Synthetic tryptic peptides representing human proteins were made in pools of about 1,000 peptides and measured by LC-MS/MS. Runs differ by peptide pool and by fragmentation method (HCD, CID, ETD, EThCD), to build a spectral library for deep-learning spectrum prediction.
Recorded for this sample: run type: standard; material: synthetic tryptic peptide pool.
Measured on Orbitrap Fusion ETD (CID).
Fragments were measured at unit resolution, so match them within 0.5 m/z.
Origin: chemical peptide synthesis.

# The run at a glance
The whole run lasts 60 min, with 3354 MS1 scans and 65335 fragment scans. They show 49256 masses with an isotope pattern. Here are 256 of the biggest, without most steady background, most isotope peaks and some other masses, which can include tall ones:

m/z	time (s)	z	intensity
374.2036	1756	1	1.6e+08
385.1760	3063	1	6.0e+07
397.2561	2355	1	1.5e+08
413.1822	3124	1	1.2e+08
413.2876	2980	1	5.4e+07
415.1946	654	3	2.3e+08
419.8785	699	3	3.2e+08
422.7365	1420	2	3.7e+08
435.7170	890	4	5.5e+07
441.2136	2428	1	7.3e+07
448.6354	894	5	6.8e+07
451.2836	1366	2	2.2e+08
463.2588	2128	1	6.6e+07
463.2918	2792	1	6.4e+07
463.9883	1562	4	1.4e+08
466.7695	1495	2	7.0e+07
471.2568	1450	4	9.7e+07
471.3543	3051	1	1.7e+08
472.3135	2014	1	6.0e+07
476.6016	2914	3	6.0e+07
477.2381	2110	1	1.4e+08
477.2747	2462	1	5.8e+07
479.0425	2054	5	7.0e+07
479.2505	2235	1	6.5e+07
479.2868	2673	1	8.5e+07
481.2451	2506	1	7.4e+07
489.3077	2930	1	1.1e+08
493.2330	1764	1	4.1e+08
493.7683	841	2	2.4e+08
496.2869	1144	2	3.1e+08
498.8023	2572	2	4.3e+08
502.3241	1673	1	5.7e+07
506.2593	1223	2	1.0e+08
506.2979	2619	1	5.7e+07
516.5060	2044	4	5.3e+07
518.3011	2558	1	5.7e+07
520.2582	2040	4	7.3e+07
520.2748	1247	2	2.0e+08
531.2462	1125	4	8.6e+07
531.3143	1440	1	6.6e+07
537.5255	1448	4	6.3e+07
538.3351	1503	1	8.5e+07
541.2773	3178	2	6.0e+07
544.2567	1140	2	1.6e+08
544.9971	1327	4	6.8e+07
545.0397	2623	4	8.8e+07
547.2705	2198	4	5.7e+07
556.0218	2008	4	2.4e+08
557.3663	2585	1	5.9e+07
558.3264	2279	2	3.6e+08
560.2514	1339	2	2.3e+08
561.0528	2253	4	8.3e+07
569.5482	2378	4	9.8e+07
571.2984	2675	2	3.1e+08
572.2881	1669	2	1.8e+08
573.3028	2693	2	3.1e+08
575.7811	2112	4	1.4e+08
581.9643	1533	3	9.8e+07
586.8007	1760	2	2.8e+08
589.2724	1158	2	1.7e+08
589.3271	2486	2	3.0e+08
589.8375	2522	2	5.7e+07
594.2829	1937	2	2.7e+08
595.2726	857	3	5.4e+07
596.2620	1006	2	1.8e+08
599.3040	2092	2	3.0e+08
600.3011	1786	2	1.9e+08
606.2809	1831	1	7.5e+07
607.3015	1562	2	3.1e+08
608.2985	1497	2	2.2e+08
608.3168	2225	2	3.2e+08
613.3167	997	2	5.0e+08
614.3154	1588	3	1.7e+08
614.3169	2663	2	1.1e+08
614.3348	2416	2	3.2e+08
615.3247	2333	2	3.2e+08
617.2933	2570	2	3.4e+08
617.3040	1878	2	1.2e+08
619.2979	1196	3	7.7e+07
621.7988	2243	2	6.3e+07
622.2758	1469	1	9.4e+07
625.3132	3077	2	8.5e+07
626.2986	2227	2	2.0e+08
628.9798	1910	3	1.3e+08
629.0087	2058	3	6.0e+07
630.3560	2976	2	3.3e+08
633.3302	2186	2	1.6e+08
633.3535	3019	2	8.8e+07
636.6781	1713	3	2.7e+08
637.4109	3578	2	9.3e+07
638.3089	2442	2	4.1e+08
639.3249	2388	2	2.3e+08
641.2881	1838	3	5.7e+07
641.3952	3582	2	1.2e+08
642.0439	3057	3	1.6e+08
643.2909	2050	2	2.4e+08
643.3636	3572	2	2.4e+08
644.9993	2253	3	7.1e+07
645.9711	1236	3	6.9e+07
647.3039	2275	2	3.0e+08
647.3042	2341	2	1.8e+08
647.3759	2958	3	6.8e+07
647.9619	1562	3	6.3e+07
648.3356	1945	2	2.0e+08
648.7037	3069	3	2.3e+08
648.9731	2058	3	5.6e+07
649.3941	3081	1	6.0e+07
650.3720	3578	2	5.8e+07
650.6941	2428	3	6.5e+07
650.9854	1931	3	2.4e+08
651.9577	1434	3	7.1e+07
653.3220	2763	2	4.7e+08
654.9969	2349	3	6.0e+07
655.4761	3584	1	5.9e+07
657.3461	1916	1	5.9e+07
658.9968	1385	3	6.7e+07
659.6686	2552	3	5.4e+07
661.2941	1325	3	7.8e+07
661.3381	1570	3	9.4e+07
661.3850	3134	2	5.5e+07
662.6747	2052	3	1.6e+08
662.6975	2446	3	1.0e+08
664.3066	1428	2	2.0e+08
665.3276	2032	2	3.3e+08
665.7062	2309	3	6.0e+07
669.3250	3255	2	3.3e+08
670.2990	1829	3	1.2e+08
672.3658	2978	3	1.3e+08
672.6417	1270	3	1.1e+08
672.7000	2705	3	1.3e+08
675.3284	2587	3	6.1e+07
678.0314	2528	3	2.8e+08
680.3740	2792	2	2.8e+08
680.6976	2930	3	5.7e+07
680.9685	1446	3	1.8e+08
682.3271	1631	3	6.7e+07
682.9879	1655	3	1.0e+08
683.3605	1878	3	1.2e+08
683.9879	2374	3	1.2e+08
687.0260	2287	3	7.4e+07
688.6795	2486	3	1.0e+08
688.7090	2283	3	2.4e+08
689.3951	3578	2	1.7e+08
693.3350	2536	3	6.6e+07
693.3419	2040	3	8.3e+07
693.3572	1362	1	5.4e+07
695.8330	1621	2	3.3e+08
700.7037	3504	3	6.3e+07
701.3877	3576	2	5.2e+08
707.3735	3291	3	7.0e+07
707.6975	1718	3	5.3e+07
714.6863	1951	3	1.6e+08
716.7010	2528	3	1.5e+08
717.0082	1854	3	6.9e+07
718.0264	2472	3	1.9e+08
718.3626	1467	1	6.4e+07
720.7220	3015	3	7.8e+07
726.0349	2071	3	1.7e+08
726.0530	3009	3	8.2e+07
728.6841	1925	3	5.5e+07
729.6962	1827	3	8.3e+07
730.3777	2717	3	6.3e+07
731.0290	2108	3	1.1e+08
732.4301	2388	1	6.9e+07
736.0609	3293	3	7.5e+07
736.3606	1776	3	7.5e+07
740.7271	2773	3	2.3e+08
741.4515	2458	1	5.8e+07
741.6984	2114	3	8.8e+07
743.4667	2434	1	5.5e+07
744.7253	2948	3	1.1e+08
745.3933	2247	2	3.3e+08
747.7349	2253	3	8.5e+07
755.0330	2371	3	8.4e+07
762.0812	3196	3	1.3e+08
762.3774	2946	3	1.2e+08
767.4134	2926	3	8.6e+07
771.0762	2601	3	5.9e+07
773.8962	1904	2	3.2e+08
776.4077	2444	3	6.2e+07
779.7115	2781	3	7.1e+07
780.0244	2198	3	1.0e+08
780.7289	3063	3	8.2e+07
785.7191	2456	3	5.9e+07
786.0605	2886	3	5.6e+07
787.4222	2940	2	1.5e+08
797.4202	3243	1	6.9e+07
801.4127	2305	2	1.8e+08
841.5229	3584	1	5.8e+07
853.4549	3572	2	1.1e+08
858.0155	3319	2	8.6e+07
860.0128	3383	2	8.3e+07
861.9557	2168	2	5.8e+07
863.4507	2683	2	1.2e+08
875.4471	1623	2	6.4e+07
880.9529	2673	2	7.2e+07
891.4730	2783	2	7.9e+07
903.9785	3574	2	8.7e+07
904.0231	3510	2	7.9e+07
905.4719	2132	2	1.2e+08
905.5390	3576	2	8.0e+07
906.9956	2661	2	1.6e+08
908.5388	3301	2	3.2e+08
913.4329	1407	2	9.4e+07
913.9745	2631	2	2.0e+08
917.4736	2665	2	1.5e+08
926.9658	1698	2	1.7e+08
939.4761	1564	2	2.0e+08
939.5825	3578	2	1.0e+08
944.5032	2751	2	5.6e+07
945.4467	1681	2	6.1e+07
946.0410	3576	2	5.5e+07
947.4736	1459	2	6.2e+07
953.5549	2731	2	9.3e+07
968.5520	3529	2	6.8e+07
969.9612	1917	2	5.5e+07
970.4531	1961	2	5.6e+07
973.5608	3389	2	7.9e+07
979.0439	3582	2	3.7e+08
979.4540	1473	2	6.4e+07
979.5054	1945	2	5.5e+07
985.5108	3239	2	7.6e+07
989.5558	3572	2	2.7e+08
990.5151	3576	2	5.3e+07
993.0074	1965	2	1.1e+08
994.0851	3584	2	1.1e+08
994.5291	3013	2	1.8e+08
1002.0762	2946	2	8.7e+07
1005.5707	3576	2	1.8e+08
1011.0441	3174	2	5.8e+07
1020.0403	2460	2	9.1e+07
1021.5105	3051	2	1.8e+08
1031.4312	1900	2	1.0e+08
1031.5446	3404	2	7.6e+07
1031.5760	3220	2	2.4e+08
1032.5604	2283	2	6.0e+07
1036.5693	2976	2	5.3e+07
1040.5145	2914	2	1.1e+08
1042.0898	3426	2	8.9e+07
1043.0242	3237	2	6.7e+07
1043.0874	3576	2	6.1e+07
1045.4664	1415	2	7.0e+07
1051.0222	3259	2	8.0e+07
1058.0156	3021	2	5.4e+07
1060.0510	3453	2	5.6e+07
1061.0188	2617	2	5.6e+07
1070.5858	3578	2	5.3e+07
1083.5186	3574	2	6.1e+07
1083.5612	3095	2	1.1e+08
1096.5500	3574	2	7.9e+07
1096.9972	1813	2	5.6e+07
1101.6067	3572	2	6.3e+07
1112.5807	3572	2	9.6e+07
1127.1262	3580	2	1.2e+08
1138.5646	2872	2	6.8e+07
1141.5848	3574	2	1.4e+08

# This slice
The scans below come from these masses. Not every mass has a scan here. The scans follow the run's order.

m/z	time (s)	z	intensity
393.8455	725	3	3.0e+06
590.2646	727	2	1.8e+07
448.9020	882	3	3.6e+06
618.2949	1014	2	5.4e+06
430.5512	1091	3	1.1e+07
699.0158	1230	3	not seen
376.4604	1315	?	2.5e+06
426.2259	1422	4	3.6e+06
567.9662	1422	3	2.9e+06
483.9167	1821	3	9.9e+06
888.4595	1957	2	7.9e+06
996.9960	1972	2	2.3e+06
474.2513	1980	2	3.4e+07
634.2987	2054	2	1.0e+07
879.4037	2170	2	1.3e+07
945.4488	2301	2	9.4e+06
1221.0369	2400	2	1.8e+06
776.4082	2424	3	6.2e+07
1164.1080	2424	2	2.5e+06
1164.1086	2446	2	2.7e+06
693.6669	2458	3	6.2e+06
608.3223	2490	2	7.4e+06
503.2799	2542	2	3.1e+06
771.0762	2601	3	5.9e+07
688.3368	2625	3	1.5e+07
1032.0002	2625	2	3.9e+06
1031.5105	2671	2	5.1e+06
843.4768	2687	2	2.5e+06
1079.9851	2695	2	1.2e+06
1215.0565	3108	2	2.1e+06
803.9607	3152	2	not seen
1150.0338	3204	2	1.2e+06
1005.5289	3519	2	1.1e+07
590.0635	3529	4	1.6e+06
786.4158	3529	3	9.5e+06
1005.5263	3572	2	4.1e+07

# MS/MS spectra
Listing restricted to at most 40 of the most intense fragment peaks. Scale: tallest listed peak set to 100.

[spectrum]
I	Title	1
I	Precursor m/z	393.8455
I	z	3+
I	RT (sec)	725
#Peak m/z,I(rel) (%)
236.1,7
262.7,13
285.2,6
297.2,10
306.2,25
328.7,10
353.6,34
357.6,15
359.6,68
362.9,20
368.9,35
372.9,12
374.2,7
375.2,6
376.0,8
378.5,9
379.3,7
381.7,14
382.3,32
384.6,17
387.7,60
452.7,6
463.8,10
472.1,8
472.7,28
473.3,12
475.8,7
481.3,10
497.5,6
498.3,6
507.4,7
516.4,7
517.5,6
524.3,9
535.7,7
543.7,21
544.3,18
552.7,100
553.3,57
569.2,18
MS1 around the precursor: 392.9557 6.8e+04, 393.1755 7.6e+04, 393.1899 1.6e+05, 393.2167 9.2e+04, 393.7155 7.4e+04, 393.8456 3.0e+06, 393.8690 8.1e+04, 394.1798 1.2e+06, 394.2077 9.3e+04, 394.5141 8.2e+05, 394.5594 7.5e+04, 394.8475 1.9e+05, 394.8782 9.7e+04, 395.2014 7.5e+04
Fragment matches: y2 +C(cam)G (236.1); y5 +PHV (569.2); y5^2+ (285.2); y6^2+ +S (328.7); b5 (524.3); b5^2+ (262.7); b6^2+ +S (306.2); b10^2+ (552.7); b10^3+ (368.9); y4 or y9^2+ (472.1)
Proposed peptide: VHTGESPHVC(cam)G (confidence 99%)

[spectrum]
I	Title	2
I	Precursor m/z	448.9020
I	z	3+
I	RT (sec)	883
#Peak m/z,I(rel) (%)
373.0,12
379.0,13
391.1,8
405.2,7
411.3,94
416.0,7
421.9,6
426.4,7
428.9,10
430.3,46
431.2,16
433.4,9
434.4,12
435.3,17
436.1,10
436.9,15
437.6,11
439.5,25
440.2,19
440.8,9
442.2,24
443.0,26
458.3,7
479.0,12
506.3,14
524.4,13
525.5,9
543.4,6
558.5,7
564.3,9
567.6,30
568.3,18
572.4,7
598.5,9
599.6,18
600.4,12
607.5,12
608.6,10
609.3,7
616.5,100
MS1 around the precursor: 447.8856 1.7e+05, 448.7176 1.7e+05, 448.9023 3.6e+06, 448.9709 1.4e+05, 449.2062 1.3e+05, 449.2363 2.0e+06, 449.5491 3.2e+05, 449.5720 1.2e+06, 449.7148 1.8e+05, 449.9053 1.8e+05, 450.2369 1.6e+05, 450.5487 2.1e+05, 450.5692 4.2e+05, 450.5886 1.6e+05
Fragment matches: y4 (430.3); y9^2+ (524.4); y11^2+ +PS (616.5); y11^3+ (411.3); b4 (435.3); b5 +E (564.3); b8^2+ +LTH (458.3); y10^2+ or y5 (567.6); y4 isotope (431.2)
Proposed peptide: LPSHELTHPGEK (confidence 99%)

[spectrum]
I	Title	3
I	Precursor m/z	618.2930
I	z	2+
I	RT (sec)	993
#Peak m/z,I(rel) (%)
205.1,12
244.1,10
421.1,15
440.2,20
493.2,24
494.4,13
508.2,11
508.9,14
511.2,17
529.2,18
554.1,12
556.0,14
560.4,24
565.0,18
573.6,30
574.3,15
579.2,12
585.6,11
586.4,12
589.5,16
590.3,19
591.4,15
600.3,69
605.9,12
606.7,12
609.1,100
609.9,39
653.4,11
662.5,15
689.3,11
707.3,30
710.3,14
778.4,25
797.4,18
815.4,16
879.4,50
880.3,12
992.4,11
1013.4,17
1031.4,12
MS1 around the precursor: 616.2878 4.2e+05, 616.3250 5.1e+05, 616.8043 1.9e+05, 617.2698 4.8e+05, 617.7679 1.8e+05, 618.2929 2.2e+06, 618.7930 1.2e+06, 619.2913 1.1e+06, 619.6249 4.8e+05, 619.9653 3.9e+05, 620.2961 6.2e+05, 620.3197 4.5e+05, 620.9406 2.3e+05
Fragment matches: y2 +DA (205.1); y4 +SE (421.1); y5 +S (508.2); y6 +A (579.2); y7 +K (707.3); y8 +A (778.4); y9 +T (879.4); y10 +I (992.4); b2 +EN (244.1); b5 +ITA (529.2); b8 +KAS (815.4); b10 +SE (1031.4); y7-H2O (689.3); b4-H2O (440.2); b5-H2O (511.2); b7-H2O (710.3); b8-H2O (797.4); b10-H2O (1013.4); p-H2O^2+ (609.1); y9 isotope (880.3)
Proposed peptide: ENITAKASSEDA (confidence 99%)

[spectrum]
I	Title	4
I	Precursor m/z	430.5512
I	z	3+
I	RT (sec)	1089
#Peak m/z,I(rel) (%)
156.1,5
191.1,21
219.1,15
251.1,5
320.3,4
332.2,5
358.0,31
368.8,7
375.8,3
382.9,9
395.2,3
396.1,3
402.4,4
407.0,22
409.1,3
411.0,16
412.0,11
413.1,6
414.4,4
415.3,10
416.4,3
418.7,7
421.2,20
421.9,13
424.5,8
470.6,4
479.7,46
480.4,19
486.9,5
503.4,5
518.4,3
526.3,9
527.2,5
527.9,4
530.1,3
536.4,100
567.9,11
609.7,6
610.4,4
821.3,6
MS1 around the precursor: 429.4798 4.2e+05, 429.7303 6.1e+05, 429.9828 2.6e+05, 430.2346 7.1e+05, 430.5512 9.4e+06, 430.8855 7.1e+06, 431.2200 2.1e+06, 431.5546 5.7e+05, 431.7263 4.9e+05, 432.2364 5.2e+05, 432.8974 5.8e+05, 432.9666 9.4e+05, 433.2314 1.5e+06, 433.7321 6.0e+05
Fragment matches: y1 +H (156.1); y4 +LQE (526.3); y6^2+ +SH (375.8); y7 +A (821.3); y7^2+ (411.0); y8^2+ +H (479.7); y9^2+ +I (536.4); y9^3+ (358.0); y10^2+ +F (609.7); y10^3+ (407.0); b2 +AF (219.1); b7^2+ (382.9); b9^2+ +LQ (503.4); b10^2+ +E (567.9); y3-H2O (395.2); a2 (191.1)
Proposed peptide: AFIHASHLQEH (confidence 99%)

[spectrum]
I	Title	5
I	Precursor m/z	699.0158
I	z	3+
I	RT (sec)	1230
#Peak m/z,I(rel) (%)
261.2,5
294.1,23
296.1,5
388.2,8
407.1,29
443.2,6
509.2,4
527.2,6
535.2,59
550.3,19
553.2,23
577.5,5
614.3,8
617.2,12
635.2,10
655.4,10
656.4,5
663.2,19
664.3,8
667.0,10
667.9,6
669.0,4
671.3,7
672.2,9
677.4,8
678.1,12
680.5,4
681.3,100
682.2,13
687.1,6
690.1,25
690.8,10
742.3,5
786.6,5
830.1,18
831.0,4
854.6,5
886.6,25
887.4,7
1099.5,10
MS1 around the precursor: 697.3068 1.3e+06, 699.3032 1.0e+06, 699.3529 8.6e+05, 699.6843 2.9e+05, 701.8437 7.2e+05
Fragment matches: y5 (617.2); y13^2+ (786.6); y14^2+ +S (830.1); y15^2+ +I (886.6); b11^2+ (690.8); b11-H2O^2+ (681.3); a2 (296.1)
Proposed peptide: C(cam)YISALHIHQRVHM(ox)GEK (confidence 85%)

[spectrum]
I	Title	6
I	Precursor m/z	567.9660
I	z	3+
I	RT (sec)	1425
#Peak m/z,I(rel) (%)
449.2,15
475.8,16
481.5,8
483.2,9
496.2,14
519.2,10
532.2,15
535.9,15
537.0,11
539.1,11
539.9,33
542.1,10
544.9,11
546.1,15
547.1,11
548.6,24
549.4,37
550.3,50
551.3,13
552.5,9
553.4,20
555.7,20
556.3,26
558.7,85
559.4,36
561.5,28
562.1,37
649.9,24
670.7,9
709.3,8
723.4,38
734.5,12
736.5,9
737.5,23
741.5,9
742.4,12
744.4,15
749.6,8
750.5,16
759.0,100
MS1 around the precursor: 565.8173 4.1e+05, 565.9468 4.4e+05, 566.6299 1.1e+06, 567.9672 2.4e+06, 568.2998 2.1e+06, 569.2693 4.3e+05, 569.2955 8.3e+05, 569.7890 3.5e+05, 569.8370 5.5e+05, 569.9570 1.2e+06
Fragment matches: y3 +HHR (449.2); y5 +FL (709.3); y11^2+ (649.9); y12^2+ +F (723.4); y13^2+ +A (759.0)
Proposed peptide: GKAFSQSSSLFLHHR (confidence 99%)

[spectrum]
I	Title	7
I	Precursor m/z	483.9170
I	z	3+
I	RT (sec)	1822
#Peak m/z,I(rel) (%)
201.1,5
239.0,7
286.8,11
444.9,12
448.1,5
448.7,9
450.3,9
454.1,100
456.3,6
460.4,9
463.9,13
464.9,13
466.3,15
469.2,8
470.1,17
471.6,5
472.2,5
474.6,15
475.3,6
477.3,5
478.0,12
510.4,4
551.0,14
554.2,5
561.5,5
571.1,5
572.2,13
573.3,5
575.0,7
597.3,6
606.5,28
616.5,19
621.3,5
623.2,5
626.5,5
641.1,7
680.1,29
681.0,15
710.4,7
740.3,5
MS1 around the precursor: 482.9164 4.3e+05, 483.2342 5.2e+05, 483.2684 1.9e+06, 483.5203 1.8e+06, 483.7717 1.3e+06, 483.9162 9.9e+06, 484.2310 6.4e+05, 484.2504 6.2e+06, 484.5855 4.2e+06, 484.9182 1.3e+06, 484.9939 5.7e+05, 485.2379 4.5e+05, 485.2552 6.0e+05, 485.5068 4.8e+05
Fragment matches: y4 (469.2); y5 +K (597.3); y6 +L (710.4); y8^2+ +SV (448.7); y11^2+ +DAE (606.5); y12^3+ +H (450.3); b2 +TH (239.0); b5 +DAE (554.2); b6 +S (641.1); b7 +V (740.3); b11^2+ (616.5); b12^3+ +E (454.1); y2-H2O (201.1); b6-H2O (623.2); b10-H2O^2+ (551.0); p-H2O^3+ (478.0)
Proposed peptide: THDAESVLKHLEA (confidence 99%)

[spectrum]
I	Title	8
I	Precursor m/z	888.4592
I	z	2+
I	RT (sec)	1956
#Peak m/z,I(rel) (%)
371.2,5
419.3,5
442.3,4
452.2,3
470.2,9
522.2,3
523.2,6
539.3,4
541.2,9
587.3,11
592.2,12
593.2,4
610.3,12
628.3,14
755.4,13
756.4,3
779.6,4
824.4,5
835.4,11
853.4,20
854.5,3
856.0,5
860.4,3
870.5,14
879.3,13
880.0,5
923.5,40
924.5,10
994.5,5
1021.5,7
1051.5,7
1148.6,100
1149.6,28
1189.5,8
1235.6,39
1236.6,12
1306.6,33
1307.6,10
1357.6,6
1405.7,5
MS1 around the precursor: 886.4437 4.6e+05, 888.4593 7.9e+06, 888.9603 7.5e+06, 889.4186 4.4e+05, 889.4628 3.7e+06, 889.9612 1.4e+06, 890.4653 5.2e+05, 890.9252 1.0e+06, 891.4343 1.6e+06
Fragment matches: y3 +PFR (419.3); y5 +PA (587.3); y7 +PA (755.4); y9 +PA (923.5); y10 +A (994.5); y11 +G (1051.5); y12 +P (1148.6); y13 +S (1235.6); y14 +A (1306.6); y15 +V (1405.7); b4 (371.2); b5 +V (470.2); b6 +A (541.2); b7 +S (628.3); b10 +PGA (853.4); b12 +PA (1021.5); b14 +PA (1189.5); b16 +PA (1357.6); b5-H2O (452.2); b6-H2O (523.2); b7-H2O (610.3); b10-H2O (835.4); a5 (442.3); p-H2O^2+ (879.3); y7 isotope (756.4); b10 isotope (854.5); y9 isotope (924.5); y12 isotope (1149.6); y13 isotope (1236.6); y14 isotope (1307.6)
Proposed peptide: SPDAVASPGAPAPAPAPFR (confidence 99%)

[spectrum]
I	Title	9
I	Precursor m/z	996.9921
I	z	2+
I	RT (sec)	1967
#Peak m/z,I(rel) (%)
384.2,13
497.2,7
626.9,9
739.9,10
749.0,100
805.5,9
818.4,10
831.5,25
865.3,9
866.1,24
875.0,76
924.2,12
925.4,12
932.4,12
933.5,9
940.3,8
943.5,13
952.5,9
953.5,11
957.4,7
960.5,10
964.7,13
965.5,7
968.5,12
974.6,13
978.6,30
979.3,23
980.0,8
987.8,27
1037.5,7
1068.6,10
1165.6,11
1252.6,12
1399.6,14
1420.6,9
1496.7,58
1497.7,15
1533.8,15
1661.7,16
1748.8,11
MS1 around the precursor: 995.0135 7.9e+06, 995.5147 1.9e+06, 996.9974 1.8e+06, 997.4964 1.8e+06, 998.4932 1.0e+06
Fragment matches: y10 (1068.6); y13 +PPH (1399.6); y14 +P (1496.7); y14^2+ (749.0); y15^2+ +L (805.5); b3 +YGY (384.2); b4 +L (497.2); b8 (925.4); b13 (1420.6); b14 +L (1533.8); b15 +Q (1661.7); b15^2+ (831.5); b16 +S (1748.8); b16^2+ (875.0); y9-H2O (953.5); y14-H2O^2+ (739.9); p-H2O^2+ (987.8); y14 isotope (1497.7)
Proposed peptide: YGYLPPPHPAQAQLQSPE (confidence 90%)

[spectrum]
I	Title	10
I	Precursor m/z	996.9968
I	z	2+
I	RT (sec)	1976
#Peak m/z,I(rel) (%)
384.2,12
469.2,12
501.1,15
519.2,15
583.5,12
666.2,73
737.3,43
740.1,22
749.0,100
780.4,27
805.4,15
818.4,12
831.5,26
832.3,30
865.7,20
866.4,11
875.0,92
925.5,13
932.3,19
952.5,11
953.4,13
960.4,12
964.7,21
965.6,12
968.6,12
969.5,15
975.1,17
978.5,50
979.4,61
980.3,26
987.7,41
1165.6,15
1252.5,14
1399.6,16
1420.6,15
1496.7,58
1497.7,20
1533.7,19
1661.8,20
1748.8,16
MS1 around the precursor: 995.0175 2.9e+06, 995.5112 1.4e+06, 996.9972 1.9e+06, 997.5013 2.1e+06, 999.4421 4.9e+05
Same precursor as scan 9 and at about the same time. Recurring here: scan 9's b15, b15^2+, b16, b16^2+, y13, y14, y14^2+ and y15^2+.
Fragment matches: y13 (1399.6); y14 +P (1496.7); y14^2+ (749.0); y15^2+ +L (805.4); b3 +YGY (384.2); b8 (925.5); b13 (1420.6); b14 +L (1533.7); b15 +Q (1661.8); b15^2+ (831.5); b16 +S (1748.8); b16^2+ (875.0); y9-H2O (953.4); a4 (469.2); p-H2O^2+ (987.7); y14 isotope (1497.7)
Proposed peptide: YGYLPPPHPAQAQLQSPE (confidence 90%)

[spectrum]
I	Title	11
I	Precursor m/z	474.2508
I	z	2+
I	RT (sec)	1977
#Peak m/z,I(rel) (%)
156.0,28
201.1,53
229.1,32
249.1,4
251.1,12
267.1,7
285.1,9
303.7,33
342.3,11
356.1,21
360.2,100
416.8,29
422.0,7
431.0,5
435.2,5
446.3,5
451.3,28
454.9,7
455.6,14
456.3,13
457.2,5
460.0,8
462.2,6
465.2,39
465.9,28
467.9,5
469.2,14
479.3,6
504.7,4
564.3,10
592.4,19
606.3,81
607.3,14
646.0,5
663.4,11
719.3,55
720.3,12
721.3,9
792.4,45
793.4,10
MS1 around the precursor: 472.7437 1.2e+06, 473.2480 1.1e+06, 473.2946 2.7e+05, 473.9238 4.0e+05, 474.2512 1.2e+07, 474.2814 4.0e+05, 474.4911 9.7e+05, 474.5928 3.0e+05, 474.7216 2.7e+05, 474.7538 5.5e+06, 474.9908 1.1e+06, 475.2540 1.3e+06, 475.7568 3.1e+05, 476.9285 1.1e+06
Fragment matches: y1 +H (156.0); y2 +E (285.1); y3 +A (356.1); y4 +L (469.2); y5 +H (606.3); y5^2+ (303.7); y6 +L (719.3); y6^2+ (360.2); y7^2+ +I (416.8); b2 +DI (229.1); b3 +L (342.3); b4 +H (479.3); b5 +L (592.4); b6 +A (663.4); b7 +E (792.4); y2-H2O (267.1); b4-NH3 (462.2); a2 (201.1); a5 (564.3); p-H2O^2+ (465.2); y5 isotope (607.3); y6 isotope (720.3); b7 isotope (793.4)
Proposed peptide: DILHLAEH (confidence 99%)

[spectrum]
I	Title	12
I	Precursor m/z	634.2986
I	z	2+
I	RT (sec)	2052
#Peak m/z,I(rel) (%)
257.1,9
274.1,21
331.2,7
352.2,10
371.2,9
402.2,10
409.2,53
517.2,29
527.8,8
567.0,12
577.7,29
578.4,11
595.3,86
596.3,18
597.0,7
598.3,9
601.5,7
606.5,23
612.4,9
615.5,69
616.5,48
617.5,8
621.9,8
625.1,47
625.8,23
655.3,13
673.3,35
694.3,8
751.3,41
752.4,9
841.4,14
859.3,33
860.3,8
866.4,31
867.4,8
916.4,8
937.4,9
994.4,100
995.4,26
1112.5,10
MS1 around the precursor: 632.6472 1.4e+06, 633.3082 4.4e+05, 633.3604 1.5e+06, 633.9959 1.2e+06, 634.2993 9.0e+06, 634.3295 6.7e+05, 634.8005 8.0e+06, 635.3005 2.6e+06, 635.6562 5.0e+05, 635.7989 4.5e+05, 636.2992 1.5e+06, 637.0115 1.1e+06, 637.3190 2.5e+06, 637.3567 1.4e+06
Fragment matches: y3 +PVH (352.2); y4 +G (409.2); y5 +W (595.3); y6 +V (694.3); y7 +G (751.3); y8 +D (866.4); y9 +A (937.4); y10 +G (994.4); y11^2+ +C(cam) (577.7); b2 +LC(cam) (274.1); b3 +G (331.2); b4 +A (402.2); b5 +D (517.2); b7 +GV (673.3); b8 +W (859.3); b9 +G (916.4); b11 +PV (1112.5); b2-NH3 (257.1); b7-H2O (655.3); b8-H2O (841.4); p-H2O^2+ (625.1); y5 isotope (596.3); y7 isotope (752.4); b8 isotope (860.3); y8 isotope (867.4)
Proposed peptide: LC(cam)GADGVWGPVH (confidence 99%)

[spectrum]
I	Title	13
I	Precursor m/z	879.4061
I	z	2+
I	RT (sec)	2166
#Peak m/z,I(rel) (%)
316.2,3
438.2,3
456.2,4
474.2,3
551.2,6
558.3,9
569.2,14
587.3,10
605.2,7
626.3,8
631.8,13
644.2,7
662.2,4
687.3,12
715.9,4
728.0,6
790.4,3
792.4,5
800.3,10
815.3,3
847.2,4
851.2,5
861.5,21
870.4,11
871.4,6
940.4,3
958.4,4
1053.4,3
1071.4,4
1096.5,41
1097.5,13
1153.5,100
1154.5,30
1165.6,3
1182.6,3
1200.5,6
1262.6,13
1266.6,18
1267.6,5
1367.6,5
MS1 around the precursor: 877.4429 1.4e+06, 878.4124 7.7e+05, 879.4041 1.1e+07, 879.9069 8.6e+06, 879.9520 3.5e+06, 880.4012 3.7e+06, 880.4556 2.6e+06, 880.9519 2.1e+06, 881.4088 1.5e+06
Fragment matches: y2 +HC(cam) (316.2); y4 +LE (558.3); y5 +E (687.3); y6 +L (800.3); y7 +A (871.4); y9 +PQ (1096.5); y10 +G (1153.5); y11 +L (1266.6); y12 +T (1367.6); y13^2+ +S (728.0); y14^2+ +E (792.4); b6 (605.2); b7 +G (662.2); b10 +PQA (958.4); b11 +L (1071.4); b12 +E (1200.5); b15^2+ +LEH (790.4); b5-H2O (474.2); b6-H2O (587.3); b7-H2O (644.2); b10-H2O (940.4); b11-H2O (1053.4); b12-H2O (1182.6); y9 isotope (1097.5); y10 isotope (1154.5); y11 isotope (1267.6)
Proposed peptide: SSESTLGPQALELEHC(cam) (confidence 99%)

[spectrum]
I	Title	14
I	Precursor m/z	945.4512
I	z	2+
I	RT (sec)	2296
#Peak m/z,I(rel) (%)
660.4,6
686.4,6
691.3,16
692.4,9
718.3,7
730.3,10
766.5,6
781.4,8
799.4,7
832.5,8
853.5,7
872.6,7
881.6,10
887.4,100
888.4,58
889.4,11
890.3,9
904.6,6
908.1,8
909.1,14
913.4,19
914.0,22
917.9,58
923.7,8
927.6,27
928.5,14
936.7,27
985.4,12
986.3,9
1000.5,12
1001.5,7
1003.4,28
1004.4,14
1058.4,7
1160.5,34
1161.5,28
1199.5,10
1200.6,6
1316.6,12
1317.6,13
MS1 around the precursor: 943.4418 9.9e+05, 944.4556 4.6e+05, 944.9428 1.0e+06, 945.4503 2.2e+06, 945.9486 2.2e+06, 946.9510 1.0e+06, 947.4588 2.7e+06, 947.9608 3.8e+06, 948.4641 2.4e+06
Fragment matches: y6 (691.3); y8 +PV (887.4); y9 +I (1000.5); y10 +C(cam) (1160.5); y12 +GV (1316.6); y14^2+ +SQ (766.5); y16^2+ +DD (881.6); b8 (730.3); b9 +C(cam) (890.3); b10 +I (1003.4); b12 +PV (1199.5); y16-H2O^2+ (872.6); b10-H2O (985.4); p-H2O^2+ (936.7); y6 isotope (692.4); y8 isotope (888.4); y9 isotope (1001.5); b10 isotope (1004.4); y10 isotope (1161.5); b12 isotope (1200.6); y12 isotope (1317.6)
Proposed peptide: AGDDSQGVC(cam)IPVGSC(cam)LVR (confidence 90%)

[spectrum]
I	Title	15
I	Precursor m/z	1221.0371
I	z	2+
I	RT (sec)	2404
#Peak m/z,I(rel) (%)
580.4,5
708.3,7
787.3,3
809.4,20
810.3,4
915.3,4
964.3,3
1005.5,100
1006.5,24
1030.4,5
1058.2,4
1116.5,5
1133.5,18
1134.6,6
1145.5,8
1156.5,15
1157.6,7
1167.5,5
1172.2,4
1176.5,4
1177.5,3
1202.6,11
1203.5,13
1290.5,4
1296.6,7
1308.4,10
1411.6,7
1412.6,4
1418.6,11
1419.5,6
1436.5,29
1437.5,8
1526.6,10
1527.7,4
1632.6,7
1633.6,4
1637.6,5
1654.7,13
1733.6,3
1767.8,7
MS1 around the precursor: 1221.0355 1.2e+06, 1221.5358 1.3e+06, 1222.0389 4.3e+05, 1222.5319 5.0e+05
Fragment matches: y4 (580.4); y5 +Q (708.3); y6 +T (809.4); y8 +PV (1005.5); y9 +Q (1133.5); y10 +Y (1296.6); y11 +D (1411.6); y12 +D (1526.6); y13 +Q (1654.7); y14 +I (1767.8); y17^2+ +SME (1058.2); b6 (787.3); b7 +Q (915.3); b8 +D (1030.4); b9 +D (1145.5); b10 +Y (1308.4); b11 +Q (1436.5); b13 +PV (1632.6); b14 +T (1733.6); y9-NH3 (1116.5); y13-NH3 (1637.6); b10-H2O (1290.5); b11-H2O (1418.6); y6 isotope (810.3); y8 isotope (1006.5); y9 isotope (1134.6); y11 isotope (1412.6); b11 isotope (1437.5); y12 isotope (1527.7); b13 isotope (1633.6)
Proposed peptide: YYSMEIQDDYQPVTQEEFR (confidence 99%)

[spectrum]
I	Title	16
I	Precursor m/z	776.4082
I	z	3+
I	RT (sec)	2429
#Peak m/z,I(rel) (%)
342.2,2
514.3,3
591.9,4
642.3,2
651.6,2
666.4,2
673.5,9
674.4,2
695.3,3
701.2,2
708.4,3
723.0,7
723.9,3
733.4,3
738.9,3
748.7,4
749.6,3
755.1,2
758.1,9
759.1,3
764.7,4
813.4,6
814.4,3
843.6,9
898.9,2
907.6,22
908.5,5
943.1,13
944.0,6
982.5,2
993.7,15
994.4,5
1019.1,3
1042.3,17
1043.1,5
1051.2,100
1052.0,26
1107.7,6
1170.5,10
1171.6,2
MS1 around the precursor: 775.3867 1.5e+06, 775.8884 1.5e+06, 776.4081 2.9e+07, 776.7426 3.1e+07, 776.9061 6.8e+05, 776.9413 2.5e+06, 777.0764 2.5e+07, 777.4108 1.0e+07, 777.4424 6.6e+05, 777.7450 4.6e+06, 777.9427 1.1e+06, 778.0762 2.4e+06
Fragment matches: y5 (666.4); y6 +M(ox) (813.4); y9^2+ +RNV (591.9); y10^2+ +Y (673.5); y11^2+ +V (723.0); y13^2+ +QI (843.6); y14^2+ +Q (907.6); y15^2+ +A (943.1); y16^2+ +T (993.7); y17^2+ +D (1051.2); y18^2+ +L (1107.7); b3 +LLD (342.2); b5 +TA (514.3); b6 +Q (642.3); b9 +QIV (982.5); b11^2+ +YR (651.6); b12^2+ +N (708.4); b13^2+ +V (758.1); y17-H2O^2+ (1042.3); y6 isotope (814.4)
Proposed peptide: LLDTAQQIVYRNVM(ox)LENYK (confidence 99%)

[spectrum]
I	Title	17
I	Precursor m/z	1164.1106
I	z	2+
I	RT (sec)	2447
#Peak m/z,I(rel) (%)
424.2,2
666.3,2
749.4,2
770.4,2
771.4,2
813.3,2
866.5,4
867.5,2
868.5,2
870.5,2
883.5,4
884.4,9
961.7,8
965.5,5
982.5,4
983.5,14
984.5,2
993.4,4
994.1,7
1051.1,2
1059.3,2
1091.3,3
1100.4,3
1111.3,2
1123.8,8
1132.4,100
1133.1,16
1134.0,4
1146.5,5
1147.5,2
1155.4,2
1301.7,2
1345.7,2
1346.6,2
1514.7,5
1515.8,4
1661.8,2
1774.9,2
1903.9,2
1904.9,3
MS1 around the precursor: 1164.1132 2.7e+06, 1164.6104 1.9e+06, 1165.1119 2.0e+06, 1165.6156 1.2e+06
The same neutral mass as scan 16, at another charge and at about the same time. The peaks in common include that scan's b9, y5, y6, y16^2+ and y17^2+.
Fragment matches: y3 +NYK (424.2); y5 +LE (666.3); y6 +M(ox) (813.3); y16^2+ (993.4); y17^2+ +D (1051.1); b7 (770.4); b8 +I (883.5); b9 +V (982.5); b11 +YR (1301.7); b13 +NV (1514.7); b14 +M(ox) (1661.8); b15 +L (1774.9); b16 +E (1903.9); b8-NH3 (866.5); b9-NH3 (965.5); b8-NH3 isotope (867.5); b13 isotope (1515.8); b16 isotope (1904.9)
Proposed peptide: LLDTAQQIVYRNVM(ox)LENYK (confidence 99%)

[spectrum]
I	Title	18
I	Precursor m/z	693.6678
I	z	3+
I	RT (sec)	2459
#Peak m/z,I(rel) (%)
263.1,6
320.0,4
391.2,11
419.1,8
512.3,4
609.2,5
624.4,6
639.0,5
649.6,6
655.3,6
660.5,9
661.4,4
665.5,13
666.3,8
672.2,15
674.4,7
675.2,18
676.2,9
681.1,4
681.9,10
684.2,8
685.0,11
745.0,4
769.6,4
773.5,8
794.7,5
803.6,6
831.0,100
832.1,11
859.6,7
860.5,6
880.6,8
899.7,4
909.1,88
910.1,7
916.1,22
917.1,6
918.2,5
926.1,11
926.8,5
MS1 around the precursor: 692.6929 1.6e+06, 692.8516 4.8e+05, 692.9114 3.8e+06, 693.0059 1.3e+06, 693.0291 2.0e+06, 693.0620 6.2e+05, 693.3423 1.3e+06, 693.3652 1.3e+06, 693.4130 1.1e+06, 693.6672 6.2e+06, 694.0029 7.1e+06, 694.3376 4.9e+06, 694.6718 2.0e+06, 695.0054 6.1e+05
Fragment matches: y3 +PFK (391.2); y11^2+ (639.0); y13^2+ +LV (745.0); y14^2+ +G (773.5); y15^2+ +N(deam) (831.0); y16^2+ +V (880.6); y17^2+ +G (909.1); b2 +DM(ox) (263.1); b3 +G (320.0); b4 +V (419.1); b13-H2O^2+ (674.4)
Proposed peptide: DM(ox)GVN(deam)GLVTC(cam)SLTSHVPFK (confidence 85%)

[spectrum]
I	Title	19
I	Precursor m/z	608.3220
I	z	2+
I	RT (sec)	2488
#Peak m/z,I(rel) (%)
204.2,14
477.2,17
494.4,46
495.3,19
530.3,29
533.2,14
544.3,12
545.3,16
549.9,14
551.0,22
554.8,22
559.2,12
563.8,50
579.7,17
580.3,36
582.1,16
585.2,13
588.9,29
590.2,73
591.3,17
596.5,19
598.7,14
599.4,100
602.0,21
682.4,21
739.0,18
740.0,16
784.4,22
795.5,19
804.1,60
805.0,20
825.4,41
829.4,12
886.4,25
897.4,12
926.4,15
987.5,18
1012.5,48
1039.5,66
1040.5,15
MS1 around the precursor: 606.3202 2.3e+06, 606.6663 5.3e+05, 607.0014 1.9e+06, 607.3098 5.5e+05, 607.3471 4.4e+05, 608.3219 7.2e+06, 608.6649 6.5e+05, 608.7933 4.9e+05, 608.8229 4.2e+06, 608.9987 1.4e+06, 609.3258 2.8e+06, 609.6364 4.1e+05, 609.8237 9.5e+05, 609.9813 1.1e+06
Fragment matches: y8 (825.4); y10^2+ +SF (530.3); y11^2+ +V (579.7); b9 (926.4); b10 +I (1039.5); b11^2+ +S (563.8); p-H2O^2+ (599.4); b10 isotope (1040.5)
Proposed peptide: GVSFPTHLSISA (confidence 99%)

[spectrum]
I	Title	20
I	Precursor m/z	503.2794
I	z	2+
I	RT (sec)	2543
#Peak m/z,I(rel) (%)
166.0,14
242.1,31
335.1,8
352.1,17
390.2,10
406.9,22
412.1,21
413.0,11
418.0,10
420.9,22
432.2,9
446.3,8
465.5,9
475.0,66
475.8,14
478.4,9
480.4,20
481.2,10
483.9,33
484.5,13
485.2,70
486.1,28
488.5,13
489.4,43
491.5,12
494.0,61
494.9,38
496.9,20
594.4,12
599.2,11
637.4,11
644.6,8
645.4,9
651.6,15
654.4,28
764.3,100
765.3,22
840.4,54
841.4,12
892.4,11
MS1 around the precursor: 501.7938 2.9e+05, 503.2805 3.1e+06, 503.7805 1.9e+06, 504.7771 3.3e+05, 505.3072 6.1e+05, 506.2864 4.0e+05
Fragment matches: y1 +F (166.0); y2 +W (352.1); y3 +Q (480.4); y4 +N (594.4); y6 +LG (764.3); y7 +K (892.4); b2 +IK (242.1); b4 +LG (412.1); b6 +NQ (654.4); b7 +W (840.4); b7^2+ (420.9); b6-NH3 (637.4); p-H2O^2+ (494.0); y6 isotope (765.3); b7 isotope (841.4)
Proposed peptide: IKLGNQWF (confidence 99%)

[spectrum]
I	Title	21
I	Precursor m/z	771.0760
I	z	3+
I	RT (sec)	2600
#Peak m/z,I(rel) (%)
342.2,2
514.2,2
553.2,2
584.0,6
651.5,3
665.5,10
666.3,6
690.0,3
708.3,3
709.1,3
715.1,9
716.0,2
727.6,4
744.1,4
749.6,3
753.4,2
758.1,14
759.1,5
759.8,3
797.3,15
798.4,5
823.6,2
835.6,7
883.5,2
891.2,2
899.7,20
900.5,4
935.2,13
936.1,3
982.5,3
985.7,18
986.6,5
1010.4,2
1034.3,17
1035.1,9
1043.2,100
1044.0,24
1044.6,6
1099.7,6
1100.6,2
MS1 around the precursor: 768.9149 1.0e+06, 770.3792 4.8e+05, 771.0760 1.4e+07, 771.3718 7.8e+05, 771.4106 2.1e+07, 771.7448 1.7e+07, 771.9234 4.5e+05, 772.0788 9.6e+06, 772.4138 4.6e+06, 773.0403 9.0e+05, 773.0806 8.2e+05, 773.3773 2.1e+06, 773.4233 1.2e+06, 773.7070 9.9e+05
Against scan 16, the neutral mass is about 16.00 Da lighter. Recurring here: scan 16's b3, b5, b9, b12^2+ and b13^2+. Moved by the same mass, divided by the ion's charge: that scan's y6 to 797.3, y9^2+ to 584.0, y10^2+ to 665.5, y11^2+ to 715.1, y13^2+ to 835.6.
Fragment matches: y4 (553.2); y6 +ML (797.3); y8 +NV (1010.4); y9^2+ +R (584.0); y10^2+ +Y (665.5); y11^2+ +V (715.1); y13^2+ +QI (835.6); y14^2+ +Q (899.7); y15^2+ +A (935.2); y16^2+ +T (985.7); y17^2+ +D (1043.2); y18^2+ +L (1099.7); b3 +LLD (342.2); b5 +TA (514.2); b8 +QQI (883.5); b9 +V (982.5); b12^2+ +YRN (708.3); b13^2+ +V (758.1); b14^2+ +M (823.6); y17-H2O^2+ (1034.3); b7-NH3 (753.4); y6 isotope (798.4)
Proposed peptide: LLDTAQQIVYRNVMLENYK (confidence 99%)

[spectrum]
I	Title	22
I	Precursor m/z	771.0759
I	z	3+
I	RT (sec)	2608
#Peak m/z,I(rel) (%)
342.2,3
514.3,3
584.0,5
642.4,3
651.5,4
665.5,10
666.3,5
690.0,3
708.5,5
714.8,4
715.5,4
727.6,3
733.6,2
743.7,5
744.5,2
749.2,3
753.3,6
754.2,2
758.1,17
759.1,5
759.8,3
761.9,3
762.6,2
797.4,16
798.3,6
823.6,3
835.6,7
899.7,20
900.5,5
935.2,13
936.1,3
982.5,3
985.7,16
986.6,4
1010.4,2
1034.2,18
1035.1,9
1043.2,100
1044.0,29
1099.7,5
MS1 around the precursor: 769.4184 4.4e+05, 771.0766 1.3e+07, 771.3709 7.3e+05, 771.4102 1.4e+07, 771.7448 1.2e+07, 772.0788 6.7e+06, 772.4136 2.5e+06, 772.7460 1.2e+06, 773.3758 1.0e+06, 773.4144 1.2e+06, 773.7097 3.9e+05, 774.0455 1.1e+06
Same precursor as scan 21 and at about the same time. Shared peaks include that scan's y10^2+, y11^2+, y13^2+, y14^2+, y15^2+, y16^2+, y17^2+ and y18^2+.
Fragment matches: y6 (797.4); y8 +NV (1010.4); y9^2+ +R (584.0); y10^2+ +Y (665.5); y11^2+ +V (714.8); y13^2+ +QI (835.6); y14^2+ +Q (899.7); y15^2+ +A (935.2); y16^2+ +T (985.7); y17^2+ +D (1043.2); y18^2+ +L (1099.7); b3 +LLD (342.2); b5 +TA (514.3); b9 (982.5); b12^2+ +YRN (708.5); b13^2+ +V (758.1); b14^2+ +M (823.6); y17-H2O^2+ (1034.2); b7-NH3 (753.3); b7-NH3 isotope (754.2); y6 isotope (798.3)
Proposed peptide: LLDTAQQIVYRNVMLENYK (confidence 99%)

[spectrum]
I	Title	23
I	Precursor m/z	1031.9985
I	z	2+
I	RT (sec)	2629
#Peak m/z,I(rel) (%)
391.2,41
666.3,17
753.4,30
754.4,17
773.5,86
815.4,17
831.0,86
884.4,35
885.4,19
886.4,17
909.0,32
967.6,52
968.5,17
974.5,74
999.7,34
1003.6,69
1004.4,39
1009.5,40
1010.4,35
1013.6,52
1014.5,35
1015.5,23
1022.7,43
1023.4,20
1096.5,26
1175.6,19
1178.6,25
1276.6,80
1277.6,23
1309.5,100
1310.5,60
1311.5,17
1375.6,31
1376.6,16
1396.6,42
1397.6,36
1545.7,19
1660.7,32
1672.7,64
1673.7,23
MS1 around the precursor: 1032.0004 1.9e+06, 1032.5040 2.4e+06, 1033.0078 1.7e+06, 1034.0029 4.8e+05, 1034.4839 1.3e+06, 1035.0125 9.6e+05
Compared with scan 18, the neutral mass is about 16.00 Da lighter. The peaks in common include scan 18's y3, y14^2+, y15^2+ and y17^2+.
Fragment matches: y3 +PFK (391.2); y7 (815.4); y9 +SL (1015.5); y10 +C(cam) (1175.6); y11 +T (1276.6); y12 +V (1375.6); y14 +GL (1545.7); y14^2+ (773.5); y15 +N(deam) (1660.7); y15^2+ (831.0); y17^2+ +GV (909.0); y18^2+ +M (974.5); b16 (1672.7); p-H2O^2+ (1022.7); y11 isotope (1277.6); y12 isotope (1376.6); b16 isotope (1673.7)
Proposed peptide: DMGVN(deam)GLVTC(cam)SLTSHVPFK (confidence 99%)

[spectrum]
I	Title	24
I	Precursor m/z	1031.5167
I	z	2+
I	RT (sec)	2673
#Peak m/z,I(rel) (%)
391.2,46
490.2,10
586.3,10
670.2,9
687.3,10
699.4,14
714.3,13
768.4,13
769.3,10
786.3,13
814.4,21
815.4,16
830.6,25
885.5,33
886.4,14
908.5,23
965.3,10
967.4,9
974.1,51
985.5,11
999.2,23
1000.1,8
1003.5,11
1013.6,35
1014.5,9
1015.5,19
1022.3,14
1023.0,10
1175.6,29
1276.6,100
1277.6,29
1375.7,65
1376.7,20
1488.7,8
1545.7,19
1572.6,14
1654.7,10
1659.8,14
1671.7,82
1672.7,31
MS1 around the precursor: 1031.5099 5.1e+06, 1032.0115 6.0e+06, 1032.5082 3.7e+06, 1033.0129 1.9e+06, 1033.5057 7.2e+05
Compared with scan 23, this peptide measures about 0.96 Da lighter. Recurring here: that scan's y9, y10, y11, y12, y14, y15^2+, y17^2+ and y18^2+.
Fragment matches: y3 +PFK (391.2); y4 +V (490.2); y6 +SH (714.3); y7 +T (815.4); y9 +SL (1015.5); y10 +C(cam) (1175.6); y11 +T (1276.6); y12 +V (1375.7); y13 +L (1488.7); y14 +G (1545.7); y15 +N (1659.8); y15^2+ (830.6); y17^2+ +GV (908.5); y18^2+ +M (974.1); b7 (687.3); b8 +V (786.3); b15 (1572.6); b16 +V (1671.7); b7-NH3 (670.2); b8-H2O (768.4); b16-NH3 (1654.7); p-H2O^2+ (1022.3); y11 isotope (1277.6); y12 isotope (1376.7); b16 isotope (1672.7)
Proposed peptide: DMGVNGLVTC(cam)SLTSHVPFK (confidence 90%)

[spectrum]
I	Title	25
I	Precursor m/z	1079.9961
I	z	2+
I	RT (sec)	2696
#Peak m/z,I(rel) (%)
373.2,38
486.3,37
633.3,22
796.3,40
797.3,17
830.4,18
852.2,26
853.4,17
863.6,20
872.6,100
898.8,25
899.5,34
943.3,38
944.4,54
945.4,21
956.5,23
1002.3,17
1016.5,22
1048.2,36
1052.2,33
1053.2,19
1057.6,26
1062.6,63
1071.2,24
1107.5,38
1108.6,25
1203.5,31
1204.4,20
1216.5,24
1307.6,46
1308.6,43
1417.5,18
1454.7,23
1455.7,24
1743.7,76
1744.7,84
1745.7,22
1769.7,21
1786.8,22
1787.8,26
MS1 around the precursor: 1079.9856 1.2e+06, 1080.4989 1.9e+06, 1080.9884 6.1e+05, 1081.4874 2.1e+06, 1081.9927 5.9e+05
Fragment matches: y3 +PTR (373.2); y4 +L (486.3); y8 (830.4); y9 +N (944.4); y10 +Y (1107.5); y12 +SL (1307.6); y13 +F (1454.7); y16^2+ +PNM (898.8); y17^2+ +D (956.5); b7 (852.2); b9 +SL (1052.2); b16 (1786.8); b16-NH3 (1769.7); p-H2O^2+ (1071.2); b7 isotope (853.4); y9 isotope (945.4); b9 isotope (1053.2); y10 isotope (1108.6); y12 isotope (1308.6); b16 isotope (1787.8)
Proposed peptide: SC(cam)DPNMFSLYNSGTVLPTR (confidence 99%)

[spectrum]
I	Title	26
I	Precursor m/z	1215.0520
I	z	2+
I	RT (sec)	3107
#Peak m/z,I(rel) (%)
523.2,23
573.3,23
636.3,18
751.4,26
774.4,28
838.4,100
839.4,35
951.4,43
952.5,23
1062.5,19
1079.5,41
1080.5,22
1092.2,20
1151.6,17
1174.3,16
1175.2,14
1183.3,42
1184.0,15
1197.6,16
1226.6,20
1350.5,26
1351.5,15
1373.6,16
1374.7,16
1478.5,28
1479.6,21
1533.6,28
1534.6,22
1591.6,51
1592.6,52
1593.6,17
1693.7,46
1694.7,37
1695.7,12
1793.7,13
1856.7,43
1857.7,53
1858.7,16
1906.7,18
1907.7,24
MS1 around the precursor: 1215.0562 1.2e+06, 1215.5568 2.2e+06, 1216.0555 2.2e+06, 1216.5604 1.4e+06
Fragment matches: y4 (523.2); y5 +I (636.3); y6 +D (751.4); y7 +S (838.4); y8 +I (951.4); y9 +Q (1079.5); y10 +F (1226.6); y11 +F (1373.6); y12 +C(cam) (1533.6); y13 +C(cam) (1693.7); y14 +Y (1856.7); y17^2+ +LNV (1092.2); b5 (573.3); b10 (1350.5); b11 +Q (1478.5); b12 +I (1591.6); b14 +SD (1793.7); b15 +I (1906.7); y9-NH3 (1062.5); y7 isotope (839.4); y8 isotope (952.5); y9 isotope (1080.5); b10 isotope (1351.5); y11 isotope (1374.7); b11 isotope (1479.6); y12 isotope (1534.6); b12 isotope (1592.6); y13 isotope (1694.7); y14 isotope (1857.7); b15 isotope (1907.7)
Proposed peptide: M(ox)VLNVYC(cam)C(cam)FFQISDIQTM(ox)K (confidence 99%)

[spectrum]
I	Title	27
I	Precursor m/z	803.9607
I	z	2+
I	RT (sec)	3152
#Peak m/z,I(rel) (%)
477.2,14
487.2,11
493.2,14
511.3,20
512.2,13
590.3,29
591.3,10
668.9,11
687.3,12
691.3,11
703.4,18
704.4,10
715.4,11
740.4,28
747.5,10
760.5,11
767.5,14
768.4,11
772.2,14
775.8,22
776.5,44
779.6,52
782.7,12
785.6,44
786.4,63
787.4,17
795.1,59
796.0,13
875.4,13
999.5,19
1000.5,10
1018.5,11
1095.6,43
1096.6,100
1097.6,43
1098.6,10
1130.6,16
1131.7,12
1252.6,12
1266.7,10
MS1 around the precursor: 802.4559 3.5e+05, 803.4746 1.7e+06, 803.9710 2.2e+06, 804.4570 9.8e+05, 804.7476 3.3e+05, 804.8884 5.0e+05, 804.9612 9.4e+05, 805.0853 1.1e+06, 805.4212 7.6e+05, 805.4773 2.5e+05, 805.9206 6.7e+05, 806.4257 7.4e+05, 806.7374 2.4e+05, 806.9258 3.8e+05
Fragment matches: y4 (477.2); y5 +L (590.3); y6 +L (703.4); y9 +TLT (1018.5); y11 +FS (1252.6); b11 (1130.6); b10-H2O (999.5); p-H2O^2+ (795.1); y5 isotope (591.3); y6 isotope (704.4); b11 isotope (1131.7)
Proposed peptide: AAIVFSTLTLLQDSK (confidence 90%)

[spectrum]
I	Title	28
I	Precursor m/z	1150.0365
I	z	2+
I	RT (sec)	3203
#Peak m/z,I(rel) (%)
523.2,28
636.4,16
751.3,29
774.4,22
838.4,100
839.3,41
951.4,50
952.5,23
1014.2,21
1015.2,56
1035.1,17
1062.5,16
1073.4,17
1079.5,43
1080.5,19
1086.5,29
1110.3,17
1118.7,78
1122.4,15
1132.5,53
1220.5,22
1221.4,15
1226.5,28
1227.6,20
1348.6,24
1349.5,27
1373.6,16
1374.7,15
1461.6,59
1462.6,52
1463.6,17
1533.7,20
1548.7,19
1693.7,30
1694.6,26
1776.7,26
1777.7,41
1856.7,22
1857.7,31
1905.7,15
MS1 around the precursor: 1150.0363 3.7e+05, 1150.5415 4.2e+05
Compared with scan 26, this peptide measures about 130.03 Da lighter. The peaks in common include that scan's y4, y5, y6, y7, y8, y9, y10 and y11. Shifted by that mass: scan 26's b10 to 1220.5, b11 to 1348.6, b12 to 1461.6, b15 to 1776.7.
Fragment matches: y4 (523.2); y5 +I (636.4); y6 +D (751.3); y7 +S (838.4); y8 +I (951.4); y9 +Q (1079.5); y10 +F (1226.5); y11 +F (1373.6); y17^2+ (1035.1); b9 (1073.4); b10 +F (1220.5); b11 +Q (1348.6); b12 +I (1461.6); b13 +S (1548.7); b15 +DI (1776.7); y9-NH3 (1062.5); y7 isotope (839.3); y8 isotope (952.5); y9 isotope (1080.5); b10 isotope (1221.4); y10 isotope (1227.6); y11 isotope (1374.7); b12 isotope (1462.6)
Proposed peptide: MVLNVYCCFFQISDIQTM(ox)K (confidence 99%)

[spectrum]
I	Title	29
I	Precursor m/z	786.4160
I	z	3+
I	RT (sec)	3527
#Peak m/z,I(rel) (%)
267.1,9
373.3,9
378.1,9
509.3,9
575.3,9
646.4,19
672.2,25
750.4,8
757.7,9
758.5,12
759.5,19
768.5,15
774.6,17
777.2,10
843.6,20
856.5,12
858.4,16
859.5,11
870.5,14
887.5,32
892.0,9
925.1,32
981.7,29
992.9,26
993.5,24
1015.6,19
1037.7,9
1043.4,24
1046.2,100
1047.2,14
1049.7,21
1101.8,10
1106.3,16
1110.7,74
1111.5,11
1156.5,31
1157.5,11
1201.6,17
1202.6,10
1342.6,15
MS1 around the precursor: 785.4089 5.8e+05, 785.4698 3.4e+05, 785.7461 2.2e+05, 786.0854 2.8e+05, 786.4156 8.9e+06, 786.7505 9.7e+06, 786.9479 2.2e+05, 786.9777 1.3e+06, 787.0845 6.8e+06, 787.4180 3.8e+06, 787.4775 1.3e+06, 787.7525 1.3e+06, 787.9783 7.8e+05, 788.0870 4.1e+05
Fragment matches: y3 +LIK (373.3); y5 +SD (575.3); y6 +A (646.4); y7 +I (759.5); y8 +Q (887.5); y9 +K (1015.6); y10 +W (1201.6); y13^2+ +GQI (750.4); y14^2+ +W (843.6); y15^2+ +Y (925.1); y16^2+ +L (981.7); y17^2+ +E (1046.2); y18^2+ +E (1110.7); b2 +HE (267.1); b4 +EL (509.3); b5 +Y (672.2); b6 +W (858.4); b8 +GQ (1043.4); b9 +I (1156.5); b10 +W (1342.6); b13^2+ +KQI (856.5); b14^2+ +A (892.0); b16^2+ +SD (992.9); b17^2+ +L (1049.7); b18^2+ +I (1106.3); y8-NH3 (870.5); y18-H2O^2+ (1101.8); b3-H2O (378.1); b6 isotope (859.5); b9 isotope (1157.5); y10 isotope (1202.6)
Proposed peptide: HEELYWGQIWKQIASDLIK (confidence 99%)

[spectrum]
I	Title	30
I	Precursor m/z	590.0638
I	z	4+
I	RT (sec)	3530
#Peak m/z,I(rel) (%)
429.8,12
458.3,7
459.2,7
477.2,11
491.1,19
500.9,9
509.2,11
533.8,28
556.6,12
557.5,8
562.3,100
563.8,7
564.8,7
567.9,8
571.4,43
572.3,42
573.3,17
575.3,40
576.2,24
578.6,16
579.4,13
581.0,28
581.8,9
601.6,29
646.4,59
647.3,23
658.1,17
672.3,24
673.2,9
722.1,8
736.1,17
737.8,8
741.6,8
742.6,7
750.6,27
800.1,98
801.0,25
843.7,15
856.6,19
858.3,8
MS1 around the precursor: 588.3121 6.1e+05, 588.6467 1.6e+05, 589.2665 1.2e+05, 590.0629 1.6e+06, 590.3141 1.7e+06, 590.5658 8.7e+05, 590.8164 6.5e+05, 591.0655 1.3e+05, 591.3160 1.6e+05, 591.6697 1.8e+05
The same neutral mass as scan 29, at another charge and at about the same time. Recurring here: scan 29's b4, b5, b6, b13^2+, y5, y6, y13^2+ and y14^2+.
Fragment matches: y5 (575.3); y6 +A (646.4); y10^2+ (601.6); y11^2+ +I (658.1); y12^2+ +Q (722.1); y13^2+ +G (750.6); y14^2+ +W (843.7); b4 (509.2); b5 +Y (672.3); b6 +W (858.3); b6^2+ (429.8); b7^2+ +G (458.3); b11^2+ (736.1); b12^2+ +Q (800.1); b13^2+ +I (856.6); b13^3+ (571.4); b4-H2O or b11^3+ (491.1); y6 isotope (647.3); b5 isotope (673.2)
Proposed peptide: HEELYWGQIWKQIASDLIK (confidence 99%)

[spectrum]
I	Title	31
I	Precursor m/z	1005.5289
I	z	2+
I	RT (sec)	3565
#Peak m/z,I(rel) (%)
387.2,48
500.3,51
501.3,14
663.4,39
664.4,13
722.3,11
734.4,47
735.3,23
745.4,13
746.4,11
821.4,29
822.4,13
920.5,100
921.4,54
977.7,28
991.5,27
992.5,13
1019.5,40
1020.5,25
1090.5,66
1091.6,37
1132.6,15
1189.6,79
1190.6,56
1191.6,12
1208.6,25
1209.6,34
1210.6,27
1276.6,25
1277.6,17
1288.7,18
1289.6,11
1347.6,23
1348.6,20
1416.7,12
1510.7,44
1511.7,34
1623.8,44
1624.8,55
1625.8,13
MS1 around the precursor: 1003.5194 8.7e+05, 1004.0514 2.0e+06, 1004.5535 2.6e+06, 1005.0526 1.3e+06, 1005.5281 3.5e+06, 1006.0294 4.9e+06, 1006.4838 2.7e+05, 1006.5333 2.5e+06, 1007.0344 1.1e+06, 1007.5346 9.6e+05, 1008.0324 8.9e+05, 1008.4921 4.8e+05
Fragment matches: y3 +PDR (387.2); y4 +L (500.3); y5 +Y (663.4); y6 +A (734.4); y7 +W (920.5); y8 +V (1019.5); y9 +L (1132.6); y10 +G (1189.6); y11 +V (1288.7); y12 +Q (1416.7); b6 (722.3); b7 +V (821.4); b9 +GL (991.5); b10 +V (1090.5); b11 +W (1276.6); b12 +A (1347.6); b13 +Y (1510.7); b14 +L (1623.8); y4 isotope (501.3); y5 isotope (664.4); y6 isotope (735.3); b7 isotope (822.4); y7 isotope (921.4); b9 isotope (992.5); y8 isotope (1020.5); b10 isotope (1091.6); y10 isotope (1190.6); b11 isotope (1277.6); y11 isotope (1289.6); b12 isotope (1348.6); b13 isotope (1511.7); b14 isotope (1624.8)
Proposed peptide: FFVAEQVGLVWAYLPDR (confidence 99%)

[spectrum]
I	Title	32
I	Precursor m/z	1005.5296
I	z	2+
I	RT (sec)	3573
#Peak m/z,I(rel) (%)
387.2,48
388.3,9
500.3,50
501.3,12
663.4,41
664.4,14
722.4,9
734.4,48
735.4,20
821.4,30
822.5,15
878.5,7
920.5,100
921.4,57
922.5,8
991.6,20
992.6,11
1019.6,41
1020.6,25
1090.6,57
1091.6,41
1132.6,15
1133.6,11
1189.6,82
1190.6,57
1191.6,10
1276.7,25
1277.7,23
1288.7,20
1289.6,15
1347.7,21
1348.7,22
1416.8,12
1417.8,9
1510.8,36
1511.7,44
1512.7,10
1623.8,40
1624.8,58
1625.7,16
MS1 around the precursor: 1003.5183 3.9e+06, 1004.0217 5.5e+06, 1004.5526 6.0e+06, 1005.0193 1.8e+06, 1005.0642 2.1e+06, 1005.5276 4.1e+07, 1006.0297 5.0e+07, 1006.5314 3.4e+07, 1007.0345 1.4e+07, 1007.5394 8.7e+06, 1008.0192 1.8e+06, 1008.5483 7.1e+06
The same precursor as scan 31 and at about the same time. Recurring here: scan 31's y5, y6, y7, y8, y9, y10, y11 and y12.
Fragment matches: y3 +PDR (387.2); y4 +L (500.3); y5 +Y (663.4); y6 +A (734.4); y7 +W (920.5); y8 +V (1019.6); y9 +L (1132.6); y10 +G (1189.6); y11 +V (1288.7); y12 +Q (1416.8); b6 (722.4); b7 +V (821.4); b8 +G (878.5); b9 +L (991.6); b10 +V (1090.6); b11 +W (1276.7); b12 +A (1347.7); b13 +Y (1510.8); b14 +L (1623.8); y3 isotope (388.3); y4 isotope (501.3); y5 isotope (664.4); y6 isotope (735.4); b7 isotope (822.5); y7 isotope (921.4); b9 isotope (992.6); y8 isotope (1020.6); b10 isotope (1091.6); y9 isotope (1133.6); y10 isotope (1190.6); b11 isotope (1277.7); y11 isotope (1289.6); b12 isotope (1348.7); y12 isotope (1417.8)
Proposed peptide: FFVAEQVGLVWAYLPDR (confidence 99%)

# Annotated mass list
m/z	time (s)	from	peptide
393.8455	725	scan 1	VHTGESPHVC(cam)G
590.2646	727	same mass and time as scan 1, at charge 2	VHTGESPHVC(cam)G
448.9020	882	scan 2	LPSHELTHPGEK
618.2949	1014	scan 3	ENITAKASSEDA
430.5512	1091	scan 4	AFIHASHLQEH
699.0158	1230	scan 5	C(cam)YISALHIHQRVHM(ox)GEK
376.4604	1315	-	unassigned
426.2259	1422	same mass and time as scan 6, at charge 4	GKAFSQSSSLFLHHR
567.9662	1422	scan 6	GKAFSQSSSLFLHHR
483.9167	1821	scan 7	THDAESVLKHLEA
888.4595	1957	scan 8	SPDAVASPGAPAPAPAPFR
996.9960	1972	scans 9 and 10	YGYLPPPHPAQAQLQSPE
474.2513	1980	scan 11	DILHLAEH
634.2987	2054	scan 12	LC(cam)GADGVWGPVH
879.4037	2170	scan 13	SSESTLGPQALELEHC(cam)
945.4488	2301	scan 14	AGDDSQGVC(cam)IPVGSC(cam)LVR
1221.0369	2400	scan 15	YYSMEIQDDYQPVTQEEFR
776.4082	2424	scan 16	LLDTAQQIVYRNVM(ox)LENYK
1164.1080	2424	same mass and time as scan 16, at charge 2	LLDTAQQIVYRNVM(ox)LENYK
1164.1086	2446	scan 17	LLDTAQQIVYRNVM(ox)LENYK
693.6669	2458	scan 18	DM(ox)GVN(deam)GLVTC(cam)SLTSHVPFK
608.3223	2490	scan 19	GVSFPTHLSISA
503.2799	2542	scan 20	IKLGNQWF
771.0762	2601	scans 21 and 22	LLDTAQQIVYRNVMLENYK
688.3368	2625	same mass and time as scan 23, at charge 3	DMGVN(deam)GLVTC(cam)SLTSHVPFK
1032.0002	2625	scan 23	DMGVN(deam)GLVTC(cam)SLTSHVPFK
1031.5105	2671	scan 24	DMGVNGLVTC(cam)SLTSHVPFK
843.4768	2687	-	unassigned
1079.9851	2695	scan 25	SC(cam)DPNMFSLYNSGTVLPTR
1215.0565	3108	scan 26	M(ox)VLNVYC(cam)C(cam)FFQISDIQTM(ox)K
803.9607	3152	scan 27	AAIVFSTLTLLQDSK
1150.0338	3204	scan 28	MVLNVYCCFFQISDIQTM(ox)K
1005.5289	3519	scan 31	FFVAEQVGLVWAYLPDR
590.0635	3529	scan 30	HEELYWGQIWKQIASDLIK
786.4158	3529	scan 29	HEELYWGQIWKQIASDLIK
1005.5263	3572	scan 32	FFVAEQVGLVWAYLPDR